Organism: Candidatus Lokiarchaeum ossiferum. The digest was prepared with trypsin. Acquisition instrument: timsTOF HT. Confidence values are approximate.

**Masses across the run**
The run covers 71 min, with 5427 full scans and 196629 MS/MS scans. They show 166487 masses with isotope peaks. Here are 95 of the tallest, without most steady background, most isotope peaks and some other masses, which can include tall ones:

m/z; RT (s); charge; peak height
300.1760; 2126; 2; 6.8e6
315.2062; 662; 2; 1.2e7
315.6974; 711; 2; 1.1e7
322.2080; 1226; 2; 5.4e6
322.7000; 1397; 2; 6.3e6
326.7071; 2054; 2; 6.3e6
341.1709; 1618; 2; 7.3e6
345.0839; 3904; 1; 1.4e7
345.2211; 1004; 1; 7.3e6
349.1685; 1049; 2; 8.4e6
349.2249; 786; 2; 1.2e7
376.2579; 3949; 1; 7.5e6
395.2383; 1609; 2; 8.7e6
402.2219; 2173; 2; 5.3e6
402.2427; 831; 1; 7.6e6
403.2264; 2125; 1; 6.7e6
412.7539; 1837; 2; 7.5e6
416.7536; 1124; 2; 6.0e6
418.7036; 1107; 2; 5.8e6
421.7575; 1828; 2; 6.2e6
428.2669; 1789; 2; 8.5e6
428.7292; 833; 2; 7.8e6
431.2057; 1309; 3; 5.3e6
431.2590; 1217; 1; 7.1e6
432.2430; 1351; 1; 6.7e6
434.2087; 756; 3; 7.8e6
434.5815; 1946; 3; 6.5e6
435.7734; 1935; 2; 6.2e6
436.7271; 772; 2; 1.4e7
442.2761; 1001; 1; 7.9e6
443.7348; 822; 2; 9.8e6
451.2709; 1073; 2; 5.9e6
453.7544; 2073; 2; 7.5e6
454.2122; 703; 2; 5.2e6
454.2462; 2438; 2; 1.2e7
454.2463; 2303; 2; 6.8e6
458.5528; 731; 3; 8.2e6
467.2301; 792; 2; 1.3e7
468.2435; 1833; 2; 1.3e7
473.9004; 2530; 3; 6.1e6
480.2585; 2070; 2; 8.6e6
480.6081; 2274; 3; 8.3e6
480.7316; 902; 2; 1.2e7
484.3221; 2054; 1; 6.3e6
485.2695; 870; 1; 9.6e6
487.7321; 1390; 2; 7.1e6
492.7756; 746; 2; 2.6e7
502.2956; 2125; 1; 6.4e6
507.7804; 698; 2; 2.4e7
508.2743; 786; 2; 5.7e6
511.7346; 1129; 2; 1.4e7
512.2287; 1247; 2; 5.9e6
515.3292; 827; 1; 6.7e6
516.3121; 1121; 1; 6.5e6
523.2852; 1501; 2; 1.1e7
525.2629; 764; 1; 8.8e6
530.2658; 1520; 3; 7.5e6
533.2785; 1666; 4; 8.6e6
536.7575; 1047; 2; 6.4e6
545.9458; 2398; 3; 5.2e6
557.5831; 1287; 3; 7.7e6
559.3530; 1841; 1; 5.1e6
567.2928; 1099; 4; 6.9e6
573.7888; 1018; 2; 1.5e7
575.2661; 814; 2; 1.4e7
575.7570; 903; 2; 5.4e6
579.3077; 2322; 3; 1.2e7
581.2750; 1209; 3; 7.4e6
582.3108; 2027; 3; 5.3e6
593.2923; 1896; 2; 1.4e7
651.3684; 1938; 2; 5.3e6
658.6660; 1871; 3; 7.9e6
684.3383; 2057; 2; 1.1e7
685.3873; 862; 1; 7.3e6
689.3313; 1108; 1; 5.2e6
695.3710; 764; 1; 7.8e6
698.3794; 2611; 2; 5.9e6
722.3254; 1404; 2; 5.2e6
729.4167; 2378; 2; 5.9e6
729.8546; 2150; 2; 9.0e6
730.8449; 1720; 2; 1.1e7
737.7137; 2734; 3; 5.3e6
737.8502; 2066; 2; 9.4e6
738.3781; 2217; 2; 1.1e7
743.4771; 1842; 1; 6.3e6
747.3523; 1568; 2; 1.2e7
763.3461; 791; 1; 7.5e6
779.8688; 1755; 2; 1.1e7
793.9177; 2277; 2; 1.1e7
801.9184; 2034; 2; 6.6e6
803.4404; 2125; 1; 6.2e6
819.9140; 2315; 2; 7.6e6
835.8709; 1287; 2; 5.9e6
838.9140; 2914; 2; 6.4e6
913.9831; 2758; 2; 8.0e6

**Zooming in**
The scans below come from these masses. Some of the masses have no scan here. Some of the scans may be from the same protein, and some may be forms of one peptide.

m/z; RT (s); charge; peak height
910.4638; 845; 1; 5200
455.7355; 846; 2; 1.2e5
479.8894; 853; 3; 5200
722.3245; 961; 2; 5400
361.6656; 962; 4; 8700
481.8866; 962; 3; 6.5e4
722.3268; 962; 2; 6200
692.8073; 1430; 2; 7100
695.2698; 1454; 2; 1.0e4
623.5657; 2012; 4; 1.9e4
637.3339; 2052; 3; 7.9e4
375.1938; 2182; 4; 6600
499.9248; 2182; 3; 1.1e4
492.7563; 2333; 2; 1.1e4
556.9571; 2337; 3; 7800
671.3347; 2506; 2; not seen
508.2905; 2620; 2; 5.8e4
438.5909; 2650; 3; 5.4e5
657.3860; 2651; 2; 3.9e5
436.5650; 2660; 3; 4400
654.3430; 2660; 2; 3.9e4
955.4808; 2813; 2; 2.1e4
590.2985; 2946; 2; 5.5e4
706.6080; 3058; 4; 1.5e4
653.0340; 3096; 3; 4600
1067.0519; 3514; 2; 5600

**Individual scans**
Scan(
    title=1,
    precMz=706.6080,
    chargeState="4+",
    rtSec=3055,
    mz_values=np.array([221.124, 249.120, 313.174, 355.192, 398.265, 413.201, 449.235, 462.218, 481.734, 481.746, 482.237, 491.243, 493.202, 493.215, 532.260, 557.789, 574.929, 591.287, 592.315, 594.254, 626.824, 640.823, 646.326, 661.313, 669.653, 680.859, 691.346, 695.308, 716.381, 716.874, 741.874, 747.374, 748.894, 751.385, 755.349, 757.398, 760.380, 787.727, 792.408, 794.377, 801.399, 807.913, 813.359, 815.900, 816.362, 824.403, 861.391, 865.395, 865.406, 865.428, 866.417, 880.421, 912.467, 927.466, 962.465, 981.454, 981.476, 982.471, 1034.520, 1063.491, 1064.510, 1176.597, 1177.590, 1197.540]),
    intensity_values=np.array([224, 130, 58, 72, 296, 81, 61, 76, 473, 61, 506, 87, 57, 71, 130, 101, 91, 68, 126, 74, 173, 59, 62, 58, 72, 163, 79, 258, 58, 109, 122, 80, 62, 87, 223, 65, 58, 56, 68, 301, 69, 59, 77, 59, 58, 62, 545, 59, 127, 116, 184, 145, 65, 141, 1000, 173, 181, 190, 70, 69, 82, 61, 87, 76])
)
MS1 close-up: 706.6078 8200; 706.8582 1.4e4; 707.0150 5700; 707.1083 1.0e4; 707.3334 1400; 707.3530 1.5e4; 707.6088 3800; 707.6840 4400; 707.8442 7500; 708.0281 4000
Labelled peaks: none
First choice: unassigned

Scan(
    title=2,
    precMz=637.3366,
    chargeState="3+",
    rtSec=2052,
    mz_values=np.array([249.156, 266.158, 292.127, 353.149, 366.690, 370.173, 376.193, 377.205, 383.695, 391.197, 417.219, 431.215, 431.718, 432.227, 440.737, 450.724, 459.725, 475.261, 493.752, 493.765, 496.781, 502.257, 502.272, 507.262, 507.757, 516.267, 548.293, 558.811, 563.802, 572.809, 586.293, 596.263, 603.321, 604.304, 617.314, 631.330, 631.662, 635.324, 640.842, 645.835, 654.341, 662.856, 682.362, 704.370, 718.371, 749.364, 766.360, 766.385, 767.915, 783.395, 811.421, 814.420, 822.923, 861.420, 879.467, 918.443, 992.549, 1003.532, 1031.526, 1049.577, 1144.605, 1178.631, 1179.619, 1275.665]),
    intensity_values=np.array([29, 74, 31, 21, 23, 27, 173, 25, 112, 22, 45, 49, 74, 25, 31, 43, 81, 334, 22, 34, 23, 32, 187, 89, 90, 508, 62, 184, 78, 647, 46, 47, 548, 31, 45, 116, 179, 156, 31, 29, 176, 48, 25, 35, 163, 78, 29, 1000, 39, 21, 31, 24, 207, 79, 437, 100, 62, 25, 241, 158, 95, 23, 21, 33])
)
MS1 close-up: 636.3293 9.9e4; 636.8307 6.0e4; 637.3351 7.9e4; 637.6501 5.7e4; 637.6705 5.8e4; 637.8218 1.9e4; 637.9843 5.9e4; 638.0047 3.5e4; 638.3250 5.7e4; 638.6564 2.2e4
Labelled peaks: none
First choice: unidentified

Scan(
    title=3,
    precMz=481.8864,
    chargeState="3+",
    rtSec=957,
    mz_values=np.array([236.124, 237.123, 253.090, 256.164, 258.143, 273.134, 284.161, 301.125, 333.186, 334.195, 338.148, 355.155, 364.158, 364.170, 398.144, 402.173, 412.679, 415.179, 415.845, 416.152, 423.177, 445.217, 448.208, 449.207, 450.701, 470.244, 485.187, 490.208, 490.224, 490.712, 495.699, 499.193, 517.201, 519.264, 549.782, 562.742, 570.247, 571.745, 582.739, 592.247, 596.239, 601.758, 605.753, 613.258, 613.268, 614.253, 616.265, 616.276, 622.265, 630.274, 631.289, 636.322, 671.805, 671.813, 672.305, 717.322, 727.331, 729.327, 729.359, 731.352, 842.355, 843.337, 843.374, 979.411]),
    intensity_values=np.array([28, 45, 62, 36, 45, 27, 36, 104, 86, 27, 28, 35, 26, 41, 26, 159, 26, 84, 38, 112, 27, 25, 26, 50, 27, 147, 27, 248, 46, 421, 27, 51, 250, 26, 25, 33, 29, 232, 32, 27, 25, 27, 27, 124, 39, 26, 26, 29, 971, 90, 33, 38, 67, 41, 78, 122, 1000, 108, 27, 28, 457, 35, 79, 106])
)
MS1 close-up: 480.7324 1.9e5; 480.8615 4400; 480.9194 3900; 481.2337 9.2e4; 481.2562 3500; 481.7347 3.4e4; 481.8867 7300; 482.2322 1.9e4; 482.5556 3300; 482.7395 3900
Labelled peaks: 333.186 y3, 470.244 y4, 630.274 y5, 727.331 y6, 364.170 y6 2+, 842.355 y7, 979.411 y8, 490.208 y8 2+, 571.745 y9 2+, 622.265 y10 2+, 415.179 y10 3+, 671.805 y11 2+, 717.322 b6, 613.258 y5-NH3, 412.679 y7-H2O 2+, 562.742 y9-H2O 2+, 284.161 b3-H2O, 253.090 internal HD, 402.173 internal TYH, 416.152 internal YHD, 517.201 internal TYHD, 672.305 y11 2+ iso1
First choice: TVTYHDPC[+57.0215]HTGR (0.99)
From: Dihydromethanophenazine:CoB--CoM heterodisulfide reductase subunit D (NEF87_004857, A0ABY6HYH4)

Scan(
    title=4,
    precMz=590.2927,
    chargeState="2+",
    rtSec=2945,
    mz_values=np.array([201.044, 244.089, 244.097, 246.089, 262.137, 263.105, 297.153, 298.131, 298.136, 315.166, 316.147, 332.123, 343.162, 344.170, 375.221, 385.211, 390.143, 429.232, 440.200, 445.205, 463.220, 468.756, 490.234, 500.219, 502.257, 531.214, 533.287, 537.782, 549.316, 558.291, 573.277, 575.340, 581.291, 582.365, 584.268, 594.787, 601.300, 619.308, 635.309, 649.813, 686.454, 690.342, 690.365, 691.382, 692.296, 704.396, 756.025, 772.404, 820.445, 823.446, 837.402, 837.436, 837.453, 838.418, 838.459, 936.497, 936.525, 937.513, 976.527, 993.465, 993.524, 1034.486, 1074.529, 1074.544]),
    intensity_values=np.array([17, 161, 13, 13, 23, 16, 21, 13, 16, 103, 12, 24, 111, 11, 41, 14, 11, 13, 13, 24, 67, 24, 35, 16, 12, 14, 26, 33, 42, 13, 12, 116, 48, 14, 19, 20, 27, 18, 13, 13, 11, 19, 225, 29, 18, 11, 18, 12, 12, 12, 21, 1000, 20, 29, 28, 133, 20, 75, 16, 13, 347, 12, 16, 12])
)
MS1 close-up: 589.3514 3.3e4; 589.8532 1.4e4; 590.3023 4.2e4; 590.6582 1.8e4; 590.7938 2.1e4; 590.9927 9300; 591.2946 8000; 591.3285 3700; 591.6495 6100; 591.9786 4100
Labelled peaks: 262.137 y2, 375.221 y3, 575.340 y5, 690.365 y6, 837.436 y7, 936.497 y8, 468.756 y8 2+, 993.524 y9, 244.089 b3, 343.162 b4, 490.234 b5, 692.296 b7, 315.166 a4, 581.291 p-H2O 2+, 429.232 internal DSII, 463.220 internal FDSI
First choice: DAGVFDSIIDK (0.99)
From: Dihydromethanophenazine:CoB--CoM heterodisulfide reductase subunit D (NEF87_004857, A0ABY6HYH4)

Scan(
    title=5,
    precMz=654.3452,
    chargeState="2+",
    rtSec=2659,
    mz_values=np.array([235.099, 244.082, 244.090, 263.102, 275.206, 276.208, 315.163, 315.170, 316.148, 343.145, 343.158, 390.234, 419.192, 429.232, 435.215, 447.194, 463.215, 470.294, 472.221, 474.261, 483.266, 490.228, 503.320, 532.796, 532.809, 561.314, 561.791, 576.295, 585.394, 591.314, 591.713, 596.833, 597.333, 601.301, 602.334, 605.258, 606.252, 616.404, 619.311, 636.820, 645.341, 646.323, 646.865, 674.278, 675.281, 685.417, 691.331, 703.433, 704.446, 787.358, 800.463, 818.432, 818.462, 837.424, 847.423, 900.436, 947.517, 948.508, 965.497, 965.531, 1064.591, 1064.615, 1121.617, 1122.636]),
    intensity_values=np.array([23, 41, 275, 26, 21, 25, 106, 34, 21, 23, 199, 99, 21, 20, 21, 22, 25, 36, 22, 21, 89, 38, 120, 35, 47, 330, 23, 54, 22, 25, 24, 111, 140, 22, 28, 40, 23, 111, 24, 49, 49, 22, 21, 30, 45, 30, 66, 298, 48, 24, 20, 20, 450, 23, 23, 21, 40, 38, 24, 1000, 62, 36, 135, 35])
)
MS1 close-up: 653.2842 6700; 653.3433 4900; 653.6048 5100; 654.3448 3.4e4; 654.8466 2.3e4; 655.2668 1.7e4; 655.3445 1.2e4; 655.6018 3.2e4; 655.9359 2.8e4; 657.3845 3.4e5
Compared with scan 4, the neutral mass is about 128.11 Da heavier. Shared peaks include scan 4's b3, b4 and b5. Shifted by that mass: that scan's y2 to 390.234 (y3 here), y3 to 503.320 (y4 here), y5 to 703.433 (y6 here), y6 to 818.462 (y7 here), y7 to 965.531 (y8 here).
Labelled peaks: 275.206 y2, 390.234 y3, 503.320 y4, 616.404 y5, 703.433 y6, 818.462 y7, 965.531 y8, 483.266 y8 2+, 1064.591 y9, 532.809 y9 2+, 1121.617 y10, 561.314 y10 2+, 596.833 y11 2+, 244.090 b3, 343.158 b4, 490.228 b5, 605.258 b6, 685.417 y6-H2O, 800.463 y7-H2O, 947.517 y8-H2O, 948.508 y8-NH3, 474.261 y8-H2O 2+, 472.221 b5-H2O, 674.278 b7-H2O, 787.358 b8-H2O, 900.436 b9-H2O, 315.163 a4, 645.341 p-H2O 2+, 263.102 internal FD, 316.148 internal DSI, 419.192 internal GVFD, 429.232 internal DSII, 463.215 internal FDSI, 470.294 internal IIDK, 597.333 y11 2+ iso1
First choice: DAGVFDSIIDKK (0.99)
From: Dihydromethanophenazine:CoB--CoM heterodisulfide reductase subunit D (NEF87_004857, A0ABY6HYH4)

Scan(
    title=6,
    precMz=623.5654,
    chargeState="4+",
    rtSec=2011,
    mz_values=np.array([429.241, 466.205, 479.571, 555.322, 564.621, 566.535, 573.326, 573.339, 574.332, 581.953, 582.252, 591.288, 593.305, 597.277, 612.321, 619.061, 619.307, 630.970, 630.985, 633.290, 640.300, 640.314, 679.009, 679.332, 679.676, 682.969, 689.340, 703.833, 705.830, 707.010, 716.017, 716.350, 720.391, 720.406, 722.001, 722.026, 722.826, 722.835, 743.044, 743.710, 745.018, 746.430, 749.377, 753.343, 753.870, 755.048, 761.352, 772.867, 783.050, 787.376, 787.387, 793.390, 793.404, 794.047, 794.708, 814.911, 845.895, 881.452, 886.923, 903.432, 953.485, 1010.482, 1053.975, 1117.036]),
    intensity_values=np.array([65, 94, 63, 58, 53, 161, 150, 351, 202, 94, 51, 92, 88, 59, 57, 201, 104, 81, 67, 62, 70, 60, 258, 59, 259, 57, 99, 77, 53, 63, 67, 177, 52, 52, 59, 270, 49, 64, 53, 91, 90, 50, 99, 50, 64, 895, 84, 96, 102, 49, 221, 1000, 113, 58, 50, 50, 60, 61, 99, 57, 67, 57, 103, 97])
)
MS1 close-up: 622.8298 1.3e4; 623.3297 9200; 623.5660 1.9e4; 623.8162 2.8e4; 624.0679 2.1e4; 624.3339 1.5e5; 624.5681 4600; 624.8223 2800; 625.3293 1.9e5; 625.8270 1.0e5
Labelled peaks: 573.339 y5, 720.406 y6, 429.241 y7 2+, 593.305 y10 2+, 479.571 y12 3+, 612.321 y15 3+, 953.485 y16 2+, 679.009 y17 3+, 722.026 y18 3+, 755.048 y19 3+, 566.535 y19 4+, 793.390 y20 3+, 689.340 b12 2+, 753.870 b13 2+, 591.288 b15 3+, 640.300 b16 3+, 555.322 y5-H2O, 619.061 p-H2O 4+, 619.307 p-NH3 4+, 466.205 internal HAEQ
First choice: IDVEEALRENHAEQHFPSNKK (0.99)
From: Dihydromethanophenazine:CoB--CoM heterodisulfide reductase subunit D (NEF87_004857, A0ABY6HYH4)

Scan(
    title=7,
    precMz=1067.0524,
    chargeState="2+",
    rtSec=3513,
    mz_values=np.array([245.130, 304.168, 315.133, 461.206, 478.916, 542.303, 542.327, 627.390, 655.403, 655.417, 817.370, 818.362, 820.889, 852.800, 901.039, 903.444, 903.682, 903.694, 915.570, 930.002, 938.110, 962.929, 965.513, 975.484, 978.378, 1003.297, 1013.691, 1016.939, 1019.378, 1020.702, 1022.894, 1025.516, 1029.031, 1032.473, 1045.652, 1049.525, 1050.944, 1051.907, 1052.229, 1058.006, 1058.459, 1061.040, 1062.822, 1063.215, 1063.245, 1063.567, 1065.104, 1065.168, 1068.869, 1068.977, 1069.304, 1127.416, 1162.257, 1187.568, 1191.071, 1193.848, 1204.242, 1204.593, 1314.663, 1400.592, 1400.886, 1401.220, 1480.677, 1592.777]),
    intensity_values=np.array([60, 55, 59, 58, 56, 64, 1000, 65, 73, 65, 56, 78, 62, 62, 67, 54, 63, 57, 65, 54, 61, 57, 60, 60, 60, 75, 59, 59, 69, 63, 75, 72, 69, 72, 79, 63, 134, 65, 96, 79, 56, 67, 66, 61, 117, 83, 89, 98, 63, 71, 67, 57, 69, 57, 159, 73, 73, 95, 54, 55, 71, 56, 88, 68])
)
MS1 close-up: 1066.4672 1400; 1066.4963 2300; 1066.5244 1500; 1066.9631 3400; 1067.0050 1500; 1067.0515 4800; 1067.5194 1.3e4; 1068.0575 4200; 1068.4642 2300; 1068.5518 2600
Labelled peaks: 542.327 y5, 655.417 y6, 915.570 y8, 245.130 b2, 461.206 b4, 817.370 b7, 304.168 a3
First choice: MISEIDQAENSFLIPNIAK (0.90)
From: Uncharacterized protein (NEF87_003947, A0ABY6HZA1)

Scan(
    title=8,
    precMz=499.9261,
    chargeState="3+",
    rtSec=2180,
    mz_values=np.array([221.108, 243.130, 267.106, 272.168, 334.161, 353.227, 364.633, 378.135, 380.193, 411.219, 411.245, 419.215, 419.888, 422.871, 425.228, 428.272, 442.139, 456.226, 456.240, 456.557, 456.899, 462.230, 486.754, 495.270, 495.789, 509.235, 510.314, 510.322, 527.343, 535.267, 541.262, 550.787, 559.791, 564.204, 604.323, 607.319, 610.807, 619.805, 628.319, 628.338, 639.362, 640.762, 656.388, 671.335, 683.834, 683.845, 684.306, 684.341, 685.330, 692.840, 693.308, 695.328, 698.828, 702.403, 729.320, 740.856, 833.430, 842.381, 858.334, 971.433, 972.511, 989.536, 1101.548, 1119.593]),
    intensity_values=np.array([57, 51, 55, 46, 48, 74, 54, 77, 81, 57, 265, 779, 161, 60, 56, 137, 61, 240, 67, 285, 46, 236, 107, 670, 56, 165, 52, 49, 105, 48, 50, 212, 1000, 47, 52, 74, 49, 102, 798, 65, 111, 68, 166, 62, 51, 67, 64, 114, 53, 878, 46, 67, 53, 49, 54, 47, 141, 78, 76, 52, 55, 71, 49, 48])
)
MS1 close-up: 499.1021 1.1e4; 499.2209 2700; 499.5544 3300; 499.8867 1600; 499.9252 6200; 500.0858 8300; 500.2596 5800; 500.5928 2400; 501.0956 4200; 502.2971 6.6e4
Labelled peaks: 428.272 y3, 527.343 y4, 656.388 y5, 989.536 y7, 495.270 y7 2+, 559.791 y8 2+, 628.319 y9 2+, 419.215 y9 3+, 692.840 y10 2+, 462.230 y10 3+, 243.130 b2, 380.193 b3, 509.235 b4, 842.381 b6, 971.433 b7, 411.245 y3-NH3, 510.314 y4-NH3, 639.362 y5-NH3, 972.511 y7-NH3, 486.754 y7-NH3 2+, 1101.548 y8-NH3, 550.787 y8-H2O 2+, 619.805 y9-NH3 2+, 683.834 y10-H2O 2+, 267.106 internal EH, 353.227 internal VPR
First choice: IEHEWFEVPRR (0.99)
From: Dihydromethanophenazine:CoB--CoM heterodisulfide reductase subunit D (NEF87_004857, A0ABY6HYH4)

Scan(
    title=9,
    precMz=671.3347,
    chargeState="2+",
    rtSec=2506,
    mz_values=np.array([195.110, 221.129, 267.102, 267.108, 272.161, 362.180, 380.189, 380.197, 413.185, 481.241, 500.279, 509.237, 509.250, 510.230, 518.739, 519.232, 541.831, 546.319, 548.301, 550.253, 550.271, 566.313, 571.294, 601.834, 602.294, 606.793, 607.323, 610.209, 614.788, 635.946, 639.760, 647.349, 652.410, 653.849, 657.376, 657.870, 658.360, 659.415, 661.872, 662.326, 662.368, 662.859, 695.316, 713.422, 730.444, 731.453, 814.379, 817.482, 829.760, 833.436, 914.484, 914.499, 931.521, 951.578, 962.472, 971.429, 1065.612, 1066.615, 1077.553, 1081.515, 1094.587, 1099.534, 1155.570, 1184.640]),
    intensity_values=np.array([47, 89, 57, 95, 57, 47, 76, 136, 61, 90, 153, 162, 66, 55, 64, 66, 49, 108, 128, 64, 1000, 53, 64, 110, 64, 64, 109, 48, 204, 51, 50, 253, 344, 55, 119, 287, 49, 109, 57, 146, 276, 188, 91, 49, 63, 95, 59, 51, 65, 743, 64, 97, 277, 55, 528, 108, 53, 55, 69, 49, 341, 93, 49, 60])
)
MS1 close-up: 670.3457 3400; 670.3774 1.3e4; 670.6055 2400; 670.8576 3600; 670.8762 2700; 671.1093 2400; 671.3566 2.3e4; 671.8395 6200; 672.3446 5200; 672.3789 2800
Relative to scan 8, the neutral mass is about 156.10 Da lighter. Recurring here: that scan's b3, b4 and b7. Shifted by that mass, divided by the ion's charge: scan 8's y5 to 500.279 (y4 here), y7 to 833.436 (y6 here), y9 2+ to 550.271 (y8 2+ here), y10 2+ to 614.788 (y9 2+ here).
Labelled peaks: 500.279 y4, 647.349 y5, 833.436 y6, 962.472 y7, 1099.534 y8, 550.271 y8 2+, 614.788 y9 2+, 380.189 b3, 509.237 b4, 695.316 b5, 971.429 b7, 1081.515 y8-H2O, 362.180 b3-H2O, 481.241 a4, 662.326 p-H2O 2+, 267.108 internal EH
First choice: IEHEWFEVPR (0.99)
From: Dihydromethanophenazine:CoB--CoM heterodisulfide reductase subunit D (NEF87_004857, A0ABY6HYH4)

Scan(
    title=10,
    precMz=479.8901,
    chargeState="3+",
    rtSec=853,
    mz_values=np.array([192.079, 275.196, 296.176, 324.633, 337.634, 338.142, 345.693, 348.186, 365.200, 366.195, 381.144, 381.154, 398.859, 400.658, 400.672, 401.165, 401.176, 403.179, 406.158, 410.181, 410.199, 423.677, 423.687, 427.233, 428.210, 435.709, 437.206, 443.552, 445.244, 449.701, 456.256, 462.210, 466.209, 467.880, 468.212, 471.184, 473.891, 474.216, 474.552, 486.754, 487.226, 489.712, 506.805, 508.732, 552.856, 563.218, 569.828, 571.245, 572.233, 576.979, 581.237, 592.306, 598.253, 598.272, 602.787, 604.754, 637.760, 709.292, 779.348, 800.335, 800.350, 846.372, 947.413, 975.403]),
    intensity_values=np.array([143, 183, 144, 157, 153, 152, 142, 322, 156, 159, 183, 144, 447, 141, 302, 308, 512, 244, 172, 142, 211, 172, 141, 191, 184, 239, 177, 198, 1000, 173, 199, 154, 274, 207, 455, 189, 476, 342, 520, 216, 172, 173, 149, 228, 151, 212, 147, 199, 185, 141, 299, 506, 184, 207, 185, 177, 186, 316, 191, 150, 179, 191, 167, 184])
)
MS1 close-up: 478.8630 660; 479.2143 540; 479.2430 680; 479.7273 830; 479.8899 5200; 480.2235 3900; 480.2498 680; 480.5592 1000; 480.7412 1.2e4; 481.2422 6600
Labelled peaks: 348.186 y3, 445.244 y4, 592.306 y5, 398.859 y10 3+, 381.154 b3, 581.237 b5, 709.292 b6, 423.677 b7 2+, 427.233 y4-H2O, 428.210 y4-NH3, 563.218 b5-H2O, 975.403 b8-H2O, 637.760 b11-NH3 2+, 473.891 p-H2O 3+, 474.216 p-NH3 3+, 466.209 internal HAEQ, 474.552 p-NH3 3+ iso1
First choice: ENHAEQHFPSNK (0.99)
From: Dihydromethanophenazine:CoB--CoM heterodisulfide reductase subunit D (NEF87_004857, A0ABY6HYH4)

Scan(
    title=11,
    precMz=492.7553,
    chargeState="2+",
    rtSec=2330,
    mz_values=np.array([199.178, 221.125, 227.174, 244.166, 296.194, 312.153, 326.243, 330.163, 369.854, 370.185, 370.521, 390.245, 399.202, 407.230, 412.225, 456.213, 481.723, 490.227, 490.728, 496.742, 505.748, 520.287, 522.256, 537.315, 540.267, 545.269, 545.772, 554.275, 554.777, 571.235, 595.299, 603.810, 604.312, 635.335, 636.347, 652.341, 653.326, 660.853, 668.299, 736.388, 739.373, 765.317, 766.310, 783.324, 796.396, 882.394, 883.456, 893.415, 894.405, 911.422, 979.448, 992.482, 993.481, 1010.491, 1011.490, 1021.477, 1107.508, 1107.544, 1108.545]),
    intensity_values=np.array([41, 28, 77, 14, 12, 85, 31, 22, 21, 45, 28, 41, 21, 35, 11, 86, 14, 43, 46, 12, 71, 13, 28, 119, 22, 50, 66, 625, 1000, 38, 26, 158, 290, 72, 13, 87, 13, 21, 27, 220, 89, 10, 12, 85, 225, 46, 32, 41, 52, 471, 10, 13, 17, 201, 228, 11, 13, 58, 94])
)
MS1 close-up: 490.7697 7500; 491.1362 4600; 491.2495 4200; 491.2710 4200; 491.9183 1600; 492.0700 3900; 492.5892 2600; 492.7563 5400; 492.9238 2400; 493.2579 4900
Labelled peaks: 244.166 y2, 407.230 y3, 522.256 y4, 635.335 y5, 736.388 y6, 883.456 y7
First choice: TFTIDYPK (0.90)
From: Dihydromethanophenazine:CoB--CoM heterodisulfide reductase subunit D (NEF87_004857, A0ABY6HYH4)

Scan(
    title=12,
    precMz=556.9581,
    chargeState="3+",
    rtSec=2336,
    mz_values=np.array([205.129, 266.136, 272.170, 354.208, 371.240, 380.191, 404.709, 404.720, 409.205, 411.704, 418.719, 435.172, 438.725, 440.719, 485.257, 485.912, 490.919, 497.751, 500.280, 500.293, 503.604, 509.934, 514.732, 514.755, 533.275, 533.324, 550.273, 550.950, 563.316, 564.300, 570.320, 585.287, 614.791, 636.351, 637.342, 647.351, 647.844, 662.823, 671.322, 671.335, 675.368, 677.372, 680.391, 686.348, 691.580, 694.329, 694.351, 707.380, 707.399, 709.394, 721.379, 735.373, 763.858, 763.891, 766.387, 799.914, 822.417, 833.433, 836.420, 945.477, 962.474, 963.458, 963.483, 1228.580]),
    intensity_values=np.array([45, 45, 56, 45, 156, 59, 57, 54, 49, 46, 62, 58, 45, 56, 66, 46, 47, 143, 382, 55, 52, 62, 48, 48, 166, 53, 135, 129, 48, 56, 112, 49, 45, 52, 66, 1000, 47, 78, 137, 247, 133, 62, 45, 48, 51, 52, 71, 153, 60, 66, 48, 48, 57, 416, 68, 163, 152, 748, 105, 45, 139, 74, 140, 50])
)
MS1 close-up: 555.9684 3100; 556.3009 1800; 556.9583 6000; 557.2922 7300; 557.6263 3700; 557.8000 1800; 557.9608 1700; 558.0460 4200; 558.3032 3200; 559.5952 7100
Against scan 9, this peptide measures about 327.20 Da heavier. Shared peaks include scan 9's y4, y5, y6, y7, y8 2+ and y9 2+. Shifted by that mass: that scan's b3 to 707.380 (b7 here), b4 to 836.420 (b8 here).
Labelled peaks: 272.170 y2, 371.240 y3, 500.280 y4, 647.351 y5, 833.433 y6, 962.474 y7, 550.273 y8 2+, 1228.580 y9, 614.791 y9 2+, 671.335 y10 2+, 735.373 y11 2+, 763.891 y12 2+, 533.275 y13 3+, 570.320 b6, 707.380 b7, 836.420 b8, 418.719 b8 2+, 585.287 b10 2+, 354.208 y3-NH3, 662.823 y10-NH3 2+, 550.950 p-H2O 3+, 380.191 internal IEH, 963.483 y7 iso1
First choice: AAGKIEHEWFEVPR (0.99)
From: Dihydromethanophenazine:CoB--CoM heterodisulfide reductase subunit D (NEF87_004857, A0ABY6HYH4)

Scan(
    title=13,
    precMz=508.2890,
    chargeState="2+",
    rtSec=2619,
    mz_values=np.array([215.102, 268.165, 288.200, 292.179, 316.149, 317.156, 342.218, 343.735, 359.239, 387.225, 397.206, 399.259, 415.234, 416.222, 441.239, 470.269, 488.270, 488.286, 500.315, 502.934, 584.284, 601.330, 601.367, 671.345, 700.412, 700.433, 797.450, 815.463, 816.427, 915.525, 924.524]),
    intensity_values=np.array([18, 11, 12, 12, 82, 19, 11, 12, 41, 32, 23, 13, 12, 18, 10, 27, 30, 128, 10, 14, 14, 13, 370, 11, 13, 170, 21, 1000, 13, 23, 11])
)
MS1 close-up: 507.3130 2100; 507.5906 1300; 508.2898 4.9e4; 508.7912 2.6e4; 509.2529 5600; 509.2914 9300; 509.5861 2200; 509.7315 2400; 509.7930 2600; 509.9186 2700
Labelled peaks: 288.200 y2, 359.239 y3, 488.286 y4, 601.367 y5, 700.433 y6, 815.463 y7, 316.149 b3, 342.218 y3-NH3, 470.269 y4-H2O, 292.179 y5-H2O 2+, 797.450 y7-H2O, 397.206 b4-H2O, 215.102 internal VD
First choice: TVDVIEALR (0.99)
From: Dihydromethanophenazine:CoB--CoM heterodisulfide reductase subunit D (NEF87_004857, A0ABY6HYH4)

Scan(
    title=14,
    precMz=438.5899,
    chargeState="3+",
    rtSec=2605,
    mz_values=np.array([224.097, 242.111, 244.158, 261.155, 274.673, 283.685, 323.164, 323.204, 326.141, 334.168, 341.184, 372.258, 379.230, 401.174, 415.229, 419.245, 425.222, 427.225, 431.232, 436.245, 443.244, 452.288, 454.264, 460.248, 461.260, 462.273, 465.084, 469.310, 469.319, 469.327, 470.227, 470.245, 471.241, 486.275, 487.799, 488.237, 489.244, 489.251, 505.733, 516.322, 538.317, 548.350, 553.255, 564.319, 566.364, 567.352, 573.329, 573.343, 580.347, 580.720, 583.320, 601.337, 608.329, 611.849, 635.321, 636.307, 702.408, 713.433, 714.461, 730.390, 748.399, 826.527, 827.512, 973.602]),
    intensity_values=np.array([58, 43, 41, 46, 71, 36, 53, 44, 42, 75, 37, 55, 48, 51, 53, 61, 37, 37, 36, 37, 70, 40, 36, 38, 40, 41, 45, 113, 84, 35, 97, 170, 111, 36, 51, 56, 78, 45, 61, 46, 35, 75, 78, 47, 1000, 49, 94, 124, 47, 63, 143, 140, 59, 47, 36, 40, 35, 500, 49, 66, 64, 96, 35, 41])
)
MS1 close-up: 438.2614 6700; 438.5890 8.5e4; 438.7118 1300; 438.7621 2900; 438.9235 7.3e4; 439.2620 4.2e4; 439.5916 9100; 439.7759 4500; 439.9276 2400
Labelled peaks: 372.258 y3, 469.310 y4, 566.364 y5, 283.685 y5 2+, 713.433 y6, 826.527 y7, 973.602 y8, 580.347 y10 2+, 242.111 b3, 341.184 b4, 601.337 b6, 748.399 b7, 452.288 y4-NH3, 470.245 b5-H2O, 583.320 b6-H2O, 730.390 b7-H2O, 323.204 internal PPK
First choice: GPSVFIFPPKPK (0.99)

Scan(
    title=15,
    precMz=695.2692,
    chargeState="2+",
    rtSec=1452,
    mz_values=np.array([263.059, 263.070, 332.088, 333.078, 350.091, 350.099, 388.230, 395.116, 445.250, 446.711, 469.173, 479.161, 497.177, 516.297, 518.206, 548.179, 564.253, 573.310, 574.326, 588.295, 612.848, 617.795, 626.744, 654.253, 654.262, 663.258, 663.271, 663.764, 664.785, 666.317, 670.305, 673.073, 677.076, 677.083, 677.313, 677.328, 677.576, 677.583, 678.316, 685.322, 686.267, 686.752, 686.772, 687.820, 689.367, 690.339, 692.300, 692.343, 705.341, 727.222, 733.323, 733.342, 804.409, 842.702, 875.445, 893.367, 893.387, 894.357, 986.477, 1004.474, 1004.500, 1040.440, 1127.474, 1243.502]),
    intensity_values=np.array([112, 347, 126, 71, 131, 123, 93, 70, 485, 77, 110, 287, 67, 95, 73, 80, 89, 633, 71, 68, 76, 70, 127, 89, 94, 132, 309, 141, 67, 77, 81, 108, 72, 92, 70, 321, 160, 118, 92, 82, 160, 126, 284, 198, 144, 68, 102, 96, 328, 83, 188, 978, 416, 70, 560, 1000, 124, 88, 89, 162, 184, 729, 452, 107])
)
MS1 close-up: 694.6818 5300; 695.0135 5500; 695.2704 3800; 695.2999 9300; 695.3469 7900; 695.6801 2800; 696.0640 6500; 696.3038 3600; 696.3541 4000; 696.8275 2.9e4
Labelled peaks: 388.230 y4, 445.250 y5, 573.310 y7, 733.342 y8, 893.367 y9, 1040.440 y10, 1127.474 y11, 263.070 b2, 350.099 b3, 332.088 b3-H2O, 479.161 b4-H2O, 663.271 p-CH4SO 2+, 686.267 p-H2O 2+, 686.752 p-NH3 2+
First choice: M[+15.9949]DSFC[+57.0215]C[+57.0215]GAGGGVR (0.99)
From: Dihydromethanophenazine:CoB--CoM heterodisulfide reductase subunit D (NEF87_004857, A0ABY6HYH4)

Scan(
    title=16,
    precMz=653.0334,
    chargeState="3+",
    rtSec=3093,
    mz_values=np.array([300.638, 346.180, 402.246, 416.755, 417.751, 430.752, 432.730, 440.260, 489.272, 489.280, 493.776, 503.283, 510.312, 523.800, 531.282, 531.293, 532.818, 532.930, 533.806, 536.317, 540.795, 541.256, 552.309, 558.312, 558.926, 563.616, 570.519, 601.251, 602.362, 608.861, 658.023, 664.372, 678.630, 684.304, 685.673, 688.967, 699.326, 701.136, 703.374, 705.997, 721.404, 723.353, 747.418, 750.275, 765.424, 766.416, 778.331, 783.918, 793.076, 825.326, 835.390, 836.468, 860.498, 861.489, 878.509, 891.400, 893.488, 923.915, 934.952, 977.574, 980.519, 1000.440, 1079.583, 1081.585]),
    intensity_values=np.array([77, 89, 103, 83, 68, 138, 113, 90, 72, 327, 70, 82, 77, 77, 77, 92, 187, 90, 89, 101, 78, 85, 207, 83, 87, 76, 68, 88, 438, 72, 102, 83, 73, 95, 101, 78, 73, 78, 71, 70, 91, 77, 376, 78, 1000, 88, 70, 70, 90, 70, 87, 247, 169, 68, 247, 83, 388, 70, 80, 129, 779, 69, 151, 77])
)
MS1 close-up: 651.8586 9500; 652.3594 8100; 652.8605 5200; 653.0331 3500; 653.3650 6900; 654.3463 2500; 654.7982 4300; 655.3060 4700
Labelled peaks: 402.246 y3, 489.280 y4, 602.362 y5, 836.468 y7, 893.488 y8, 980.519 y9, 1079.583 y10, 536.317 b5, 664.372 b6, 765.424 b7, 878.509 b8, 977.574 b9, 532.818 b10 2+, 531.293 y10-H2O 2+, 747.418 b7-H2O, 860.498 b8-H2O, 861.489 b8-NH3, 430.752 b8-H2O 2+, 523.800 b10-H2O 2+, 552.309 b11-H2O 2+
First choice: IAHTIQTIVSGAYLSNLR (0.99)
From: Gfo/Idh/MocA family oxidoreductase (NEF87_003807, A0ABY6HVH4)

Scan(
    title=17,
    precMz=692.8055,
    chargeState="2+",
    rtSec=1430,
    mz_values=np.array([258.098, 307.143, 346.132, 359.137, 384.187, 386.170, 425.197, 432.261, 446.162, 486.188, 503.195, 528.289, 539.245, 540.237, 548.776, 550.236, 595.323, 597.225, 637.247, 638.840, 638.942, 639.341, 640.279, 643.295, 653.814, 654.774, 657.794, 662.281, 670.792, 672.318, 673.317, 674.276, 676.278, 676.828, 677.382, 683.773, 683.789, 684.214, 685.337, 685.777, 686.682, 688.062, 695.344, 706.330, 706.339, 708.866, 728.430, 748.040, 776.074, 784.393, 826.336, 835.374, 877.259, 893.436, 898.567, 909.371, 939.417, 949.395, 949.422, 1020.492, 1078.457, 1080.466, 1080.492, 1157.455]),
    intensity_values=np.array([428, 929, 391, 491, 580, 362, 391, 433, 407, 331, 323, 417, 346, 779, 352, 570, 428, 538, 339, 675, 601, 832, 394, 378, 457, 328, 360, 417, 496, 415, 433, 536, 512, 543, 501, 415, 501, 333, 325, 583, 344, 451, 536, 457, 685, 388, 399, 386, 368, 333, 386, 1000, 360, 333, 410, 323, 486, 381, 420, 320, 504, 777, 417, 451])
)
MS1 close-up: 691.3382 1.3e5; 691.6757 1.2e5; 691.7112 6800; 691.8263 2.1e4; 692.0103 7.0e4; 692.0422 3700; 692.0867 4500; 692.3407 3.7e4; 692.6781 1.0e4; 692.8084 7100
Labelled peaks: 307.143 y2, 826.336 y6, 939.417 y7, 706.330 b5, 835.374 b6, 949.422 b7, 1078.457 b8, 683.789 p-H2O 2+
First choice: RC[+57.0215]EIFENEC[+57.0215]K (0.99)
From: Gfo/Idh/MocA family oxidoreductase (NEF87_003807, A0ABY6HVH4)

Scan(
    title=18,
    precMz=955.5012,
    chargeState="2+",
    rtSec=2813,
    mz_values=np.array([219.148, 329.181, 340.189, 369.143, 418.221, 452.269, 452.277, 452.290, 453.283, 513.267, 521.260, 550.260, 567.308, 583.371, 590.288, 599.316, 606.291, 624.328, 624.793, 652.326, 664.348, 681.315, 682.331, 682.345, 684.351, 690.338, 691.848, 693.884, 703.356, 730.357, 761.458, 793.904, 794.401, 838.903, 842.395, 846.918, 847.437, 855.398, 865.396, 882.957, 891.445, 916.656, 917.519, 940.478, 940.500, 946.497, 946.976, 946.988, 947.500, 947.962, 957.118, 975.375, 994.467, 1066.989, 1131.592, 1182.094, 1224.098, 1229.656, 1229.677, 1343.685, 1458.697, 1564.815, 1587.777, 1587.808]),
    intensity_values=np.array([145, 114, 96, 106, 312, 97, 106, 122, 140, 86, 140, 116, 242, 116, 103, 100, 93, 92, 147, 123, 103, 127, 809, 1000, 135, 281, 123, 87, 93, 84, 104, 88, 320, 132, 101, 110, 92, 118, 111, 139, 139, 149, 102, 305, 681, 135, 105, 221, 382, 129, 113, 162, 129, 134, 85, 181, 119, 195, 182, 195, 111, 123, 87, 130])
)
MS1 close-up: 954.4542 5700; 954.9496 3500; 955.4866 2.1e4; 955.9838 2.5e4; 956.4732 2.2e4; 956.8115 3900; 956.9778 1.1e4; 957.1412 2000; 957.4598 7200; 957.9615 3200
Labelled peaks: none
First choice: none found

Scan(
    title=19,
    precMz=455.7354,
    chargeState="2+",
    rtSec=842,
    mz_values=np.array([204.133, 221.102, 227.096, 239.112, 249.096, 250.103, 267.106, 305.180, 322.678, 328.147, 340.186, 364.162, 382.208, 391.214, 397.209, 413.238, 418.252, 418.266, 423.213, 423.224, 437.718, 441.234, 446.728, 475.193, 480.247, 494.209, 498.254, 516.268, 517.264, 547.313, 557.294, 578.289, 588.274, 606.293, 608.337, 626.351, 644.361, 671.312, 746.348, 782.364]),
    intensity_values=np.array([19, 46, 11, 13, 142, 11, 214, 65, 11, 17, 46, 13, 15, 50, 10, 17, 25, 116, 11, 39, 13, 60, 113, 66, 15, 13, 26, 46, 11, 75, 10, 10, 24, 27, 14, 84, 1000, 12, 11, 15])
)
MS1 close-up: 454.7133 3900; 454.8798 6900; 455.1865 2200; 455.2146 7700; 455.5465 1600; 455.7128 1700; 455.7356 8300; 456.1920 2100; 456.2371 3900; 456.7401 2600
Labelled peaks: 204.133 y2, 305.180 y3, 418.266 y4, 547.313 y5, 644.361 y6, 322.678 y6 2+, 391.214 y7 2+, 267.106 b2, 364.162 b3, 606.293 b5, 626.351 y6-H2O, 382.208 y7-H2O 2+, 249.096 b2-H2O, 475.193 b4-H2O, 588.274 b5-H2O, 746.348 b7-H2O, 239.112 a2, 578.289 a5, 446.728 p-H2O 2+, 340.186 internal PEL, 441.234 internal PELT, 498.254 internal PELTG
First choice: EHPELTGK (0.99)
From: Dihydromethanophenazine:CoB--CoM heterodisulfide reductase subunit D (NEF87_004857, A0ABY6HYH4)

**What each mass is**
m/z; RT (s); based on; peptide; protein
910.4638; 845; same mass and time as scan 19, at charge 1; EHPELTGK; Dihydromethanophenazine:CoB--CoM heterodisulfide reductase subunit D (A0ABY6HYH4)
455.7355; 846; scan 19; EHPELTGK; Dihydromethanophenazine:CoB--CoM heterodisulfide reductase subunit D (A0ABY6HYH4)
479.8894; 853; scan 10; ENHAEQHFPSNK; Dihydromethanophenazine:CoB--CoM heterodisulfide reductase subunit D (A0ABY6HYH4)
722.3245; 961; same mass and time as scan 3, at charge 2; TVTYHDPC[+57.0215]HTGR; Dihydromethanophenazine:CoB--CoM heterodisulfide reductase subunit D (A0ABY6HYH4)
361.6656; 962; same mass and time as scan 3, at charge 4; TVTYHDPC[+57.0215]HTGR; Dihydromethanophenazine:CoB--CoM heterodisulfide reductase subunit D (A0ABY6HYH4)
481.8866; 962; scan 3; TVTYHDPC[+57.0215]HTGR; Dihydromethanophenazine:CoB--CoM heterodisulfide reductase subunit D (A0ABY6HYH4)
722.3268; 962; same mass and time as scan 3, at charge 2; TVTYHDPC[+57.0215]HTGR; Dihydromethanophenazine:CoB--CoM heterodisulfide reductase subunit D (A0ABY6HYH4)
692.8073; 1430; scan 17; RC[+57.0215]EIFENEC[+57.0215]K; Gfo/Idh/MocA family oxidoreductase (A0ABY6HVH4)
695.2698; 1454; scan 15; M[+15.9949]DSFC[+57.0215]C[+57.0215]GAGGGVR; Dihydromethanophenazine:CoB--CoM heterodisulfide reductase subunit D (A0ABY6HYH4)
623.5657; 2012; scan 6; IDVEEALRENHAEQHFPSNKK; Dihydromethanophenazine:CoB--CoM heterodisulfide reductase subunit D (A0ABY6HYH4)
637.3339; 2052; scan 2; unlabelled; -
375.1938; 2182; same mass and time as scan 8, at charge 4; IEHEWFEVPRR; Dihydromethanophenazine:CoB--CoM heterodisulfide reductase subunit D (A0ABY6HYH4)
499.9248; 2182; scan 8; IEHEWFEVPRR; Dihydromethanophenazine:CoB--CoM heterodisulfide reductase subunit D (A0ABY6HYH4)
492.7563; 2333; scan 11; TFTIDYPK; Dihydromethanophenazine:CoB--CoM heterodisulfide reductase subunit D (A0ABY6HYH4)
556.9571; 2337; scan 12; AAGKIEHEWFEVPR; Dihydromethanophenazine:CoB--CoM heterodisulfide reductase subunit D (A0ABY6HYH4)
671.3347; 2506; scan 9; IEHEWFEVPR; Dihydromethanophenazine:CoB--CoM heterodisulfide reductase subunit D (A0ABY6HYH4)
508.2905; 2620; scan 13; TVDVIEALR; Dihydromethanophenazine:CoB--CoM heterodisulfide reductase subunit D (A0ABY6HYH4)
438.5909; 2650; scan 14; GPSVFIFPPKPK; -
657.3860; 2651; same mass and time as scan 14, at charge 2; GPSVFIFPPKPK; -
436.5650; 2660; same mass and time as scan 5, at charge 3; DAGVFDSIIDKK; Dihydromethanophenazine:CoB--CoM heterodisulfide reductase subunit D (A0ABY6HYH4)
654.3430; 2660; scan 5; DAGVFDSIIDKK; Dihydromethanophenazine:CoB--CoM heterodisulfide reductase subunit D (A0ABY6HYH4)
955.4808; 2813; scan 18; unlabelled; -
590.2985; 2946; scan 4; DAGVFDSIIDK; Dihydromethanophenazine:CoB--CoM heterodisulfide reductase subunit D (A0ABY6HYH4)
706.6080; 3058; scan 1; unlabelled; -
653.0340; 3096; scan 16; IAHTIQTIVSGAYLSNLR; Gfo/Idh/MocA family oxidoreductase (A0ABY6HVH4)
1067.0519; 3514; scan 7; MISEIDQAENSFLIPNIAK; Uncharacterized protein (A0ABY6HZA1)

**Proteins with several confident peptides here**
- Scans 3, 4, 5, 6, 8, 9, 10, 11, 12, 13, 15 and 19: 12 peptides of Dihydromethanophenazine:CoB--CoM heterodisulfide reductase subunit D (NEF87_004857, A0ABY6HYH4). These scans cover residues 113-121, 162-173, 255-262, 292-311, 334-348, 366-378 and 447-467 of its 469 residues.
- Scans 16 and 17: 2 peptides of Gfo/Idh/MocA family oxidoreductase (NEF87_003807, A0ABY6HVH4). These scans cover residues 76-85 and 369-386 of its 443 residues.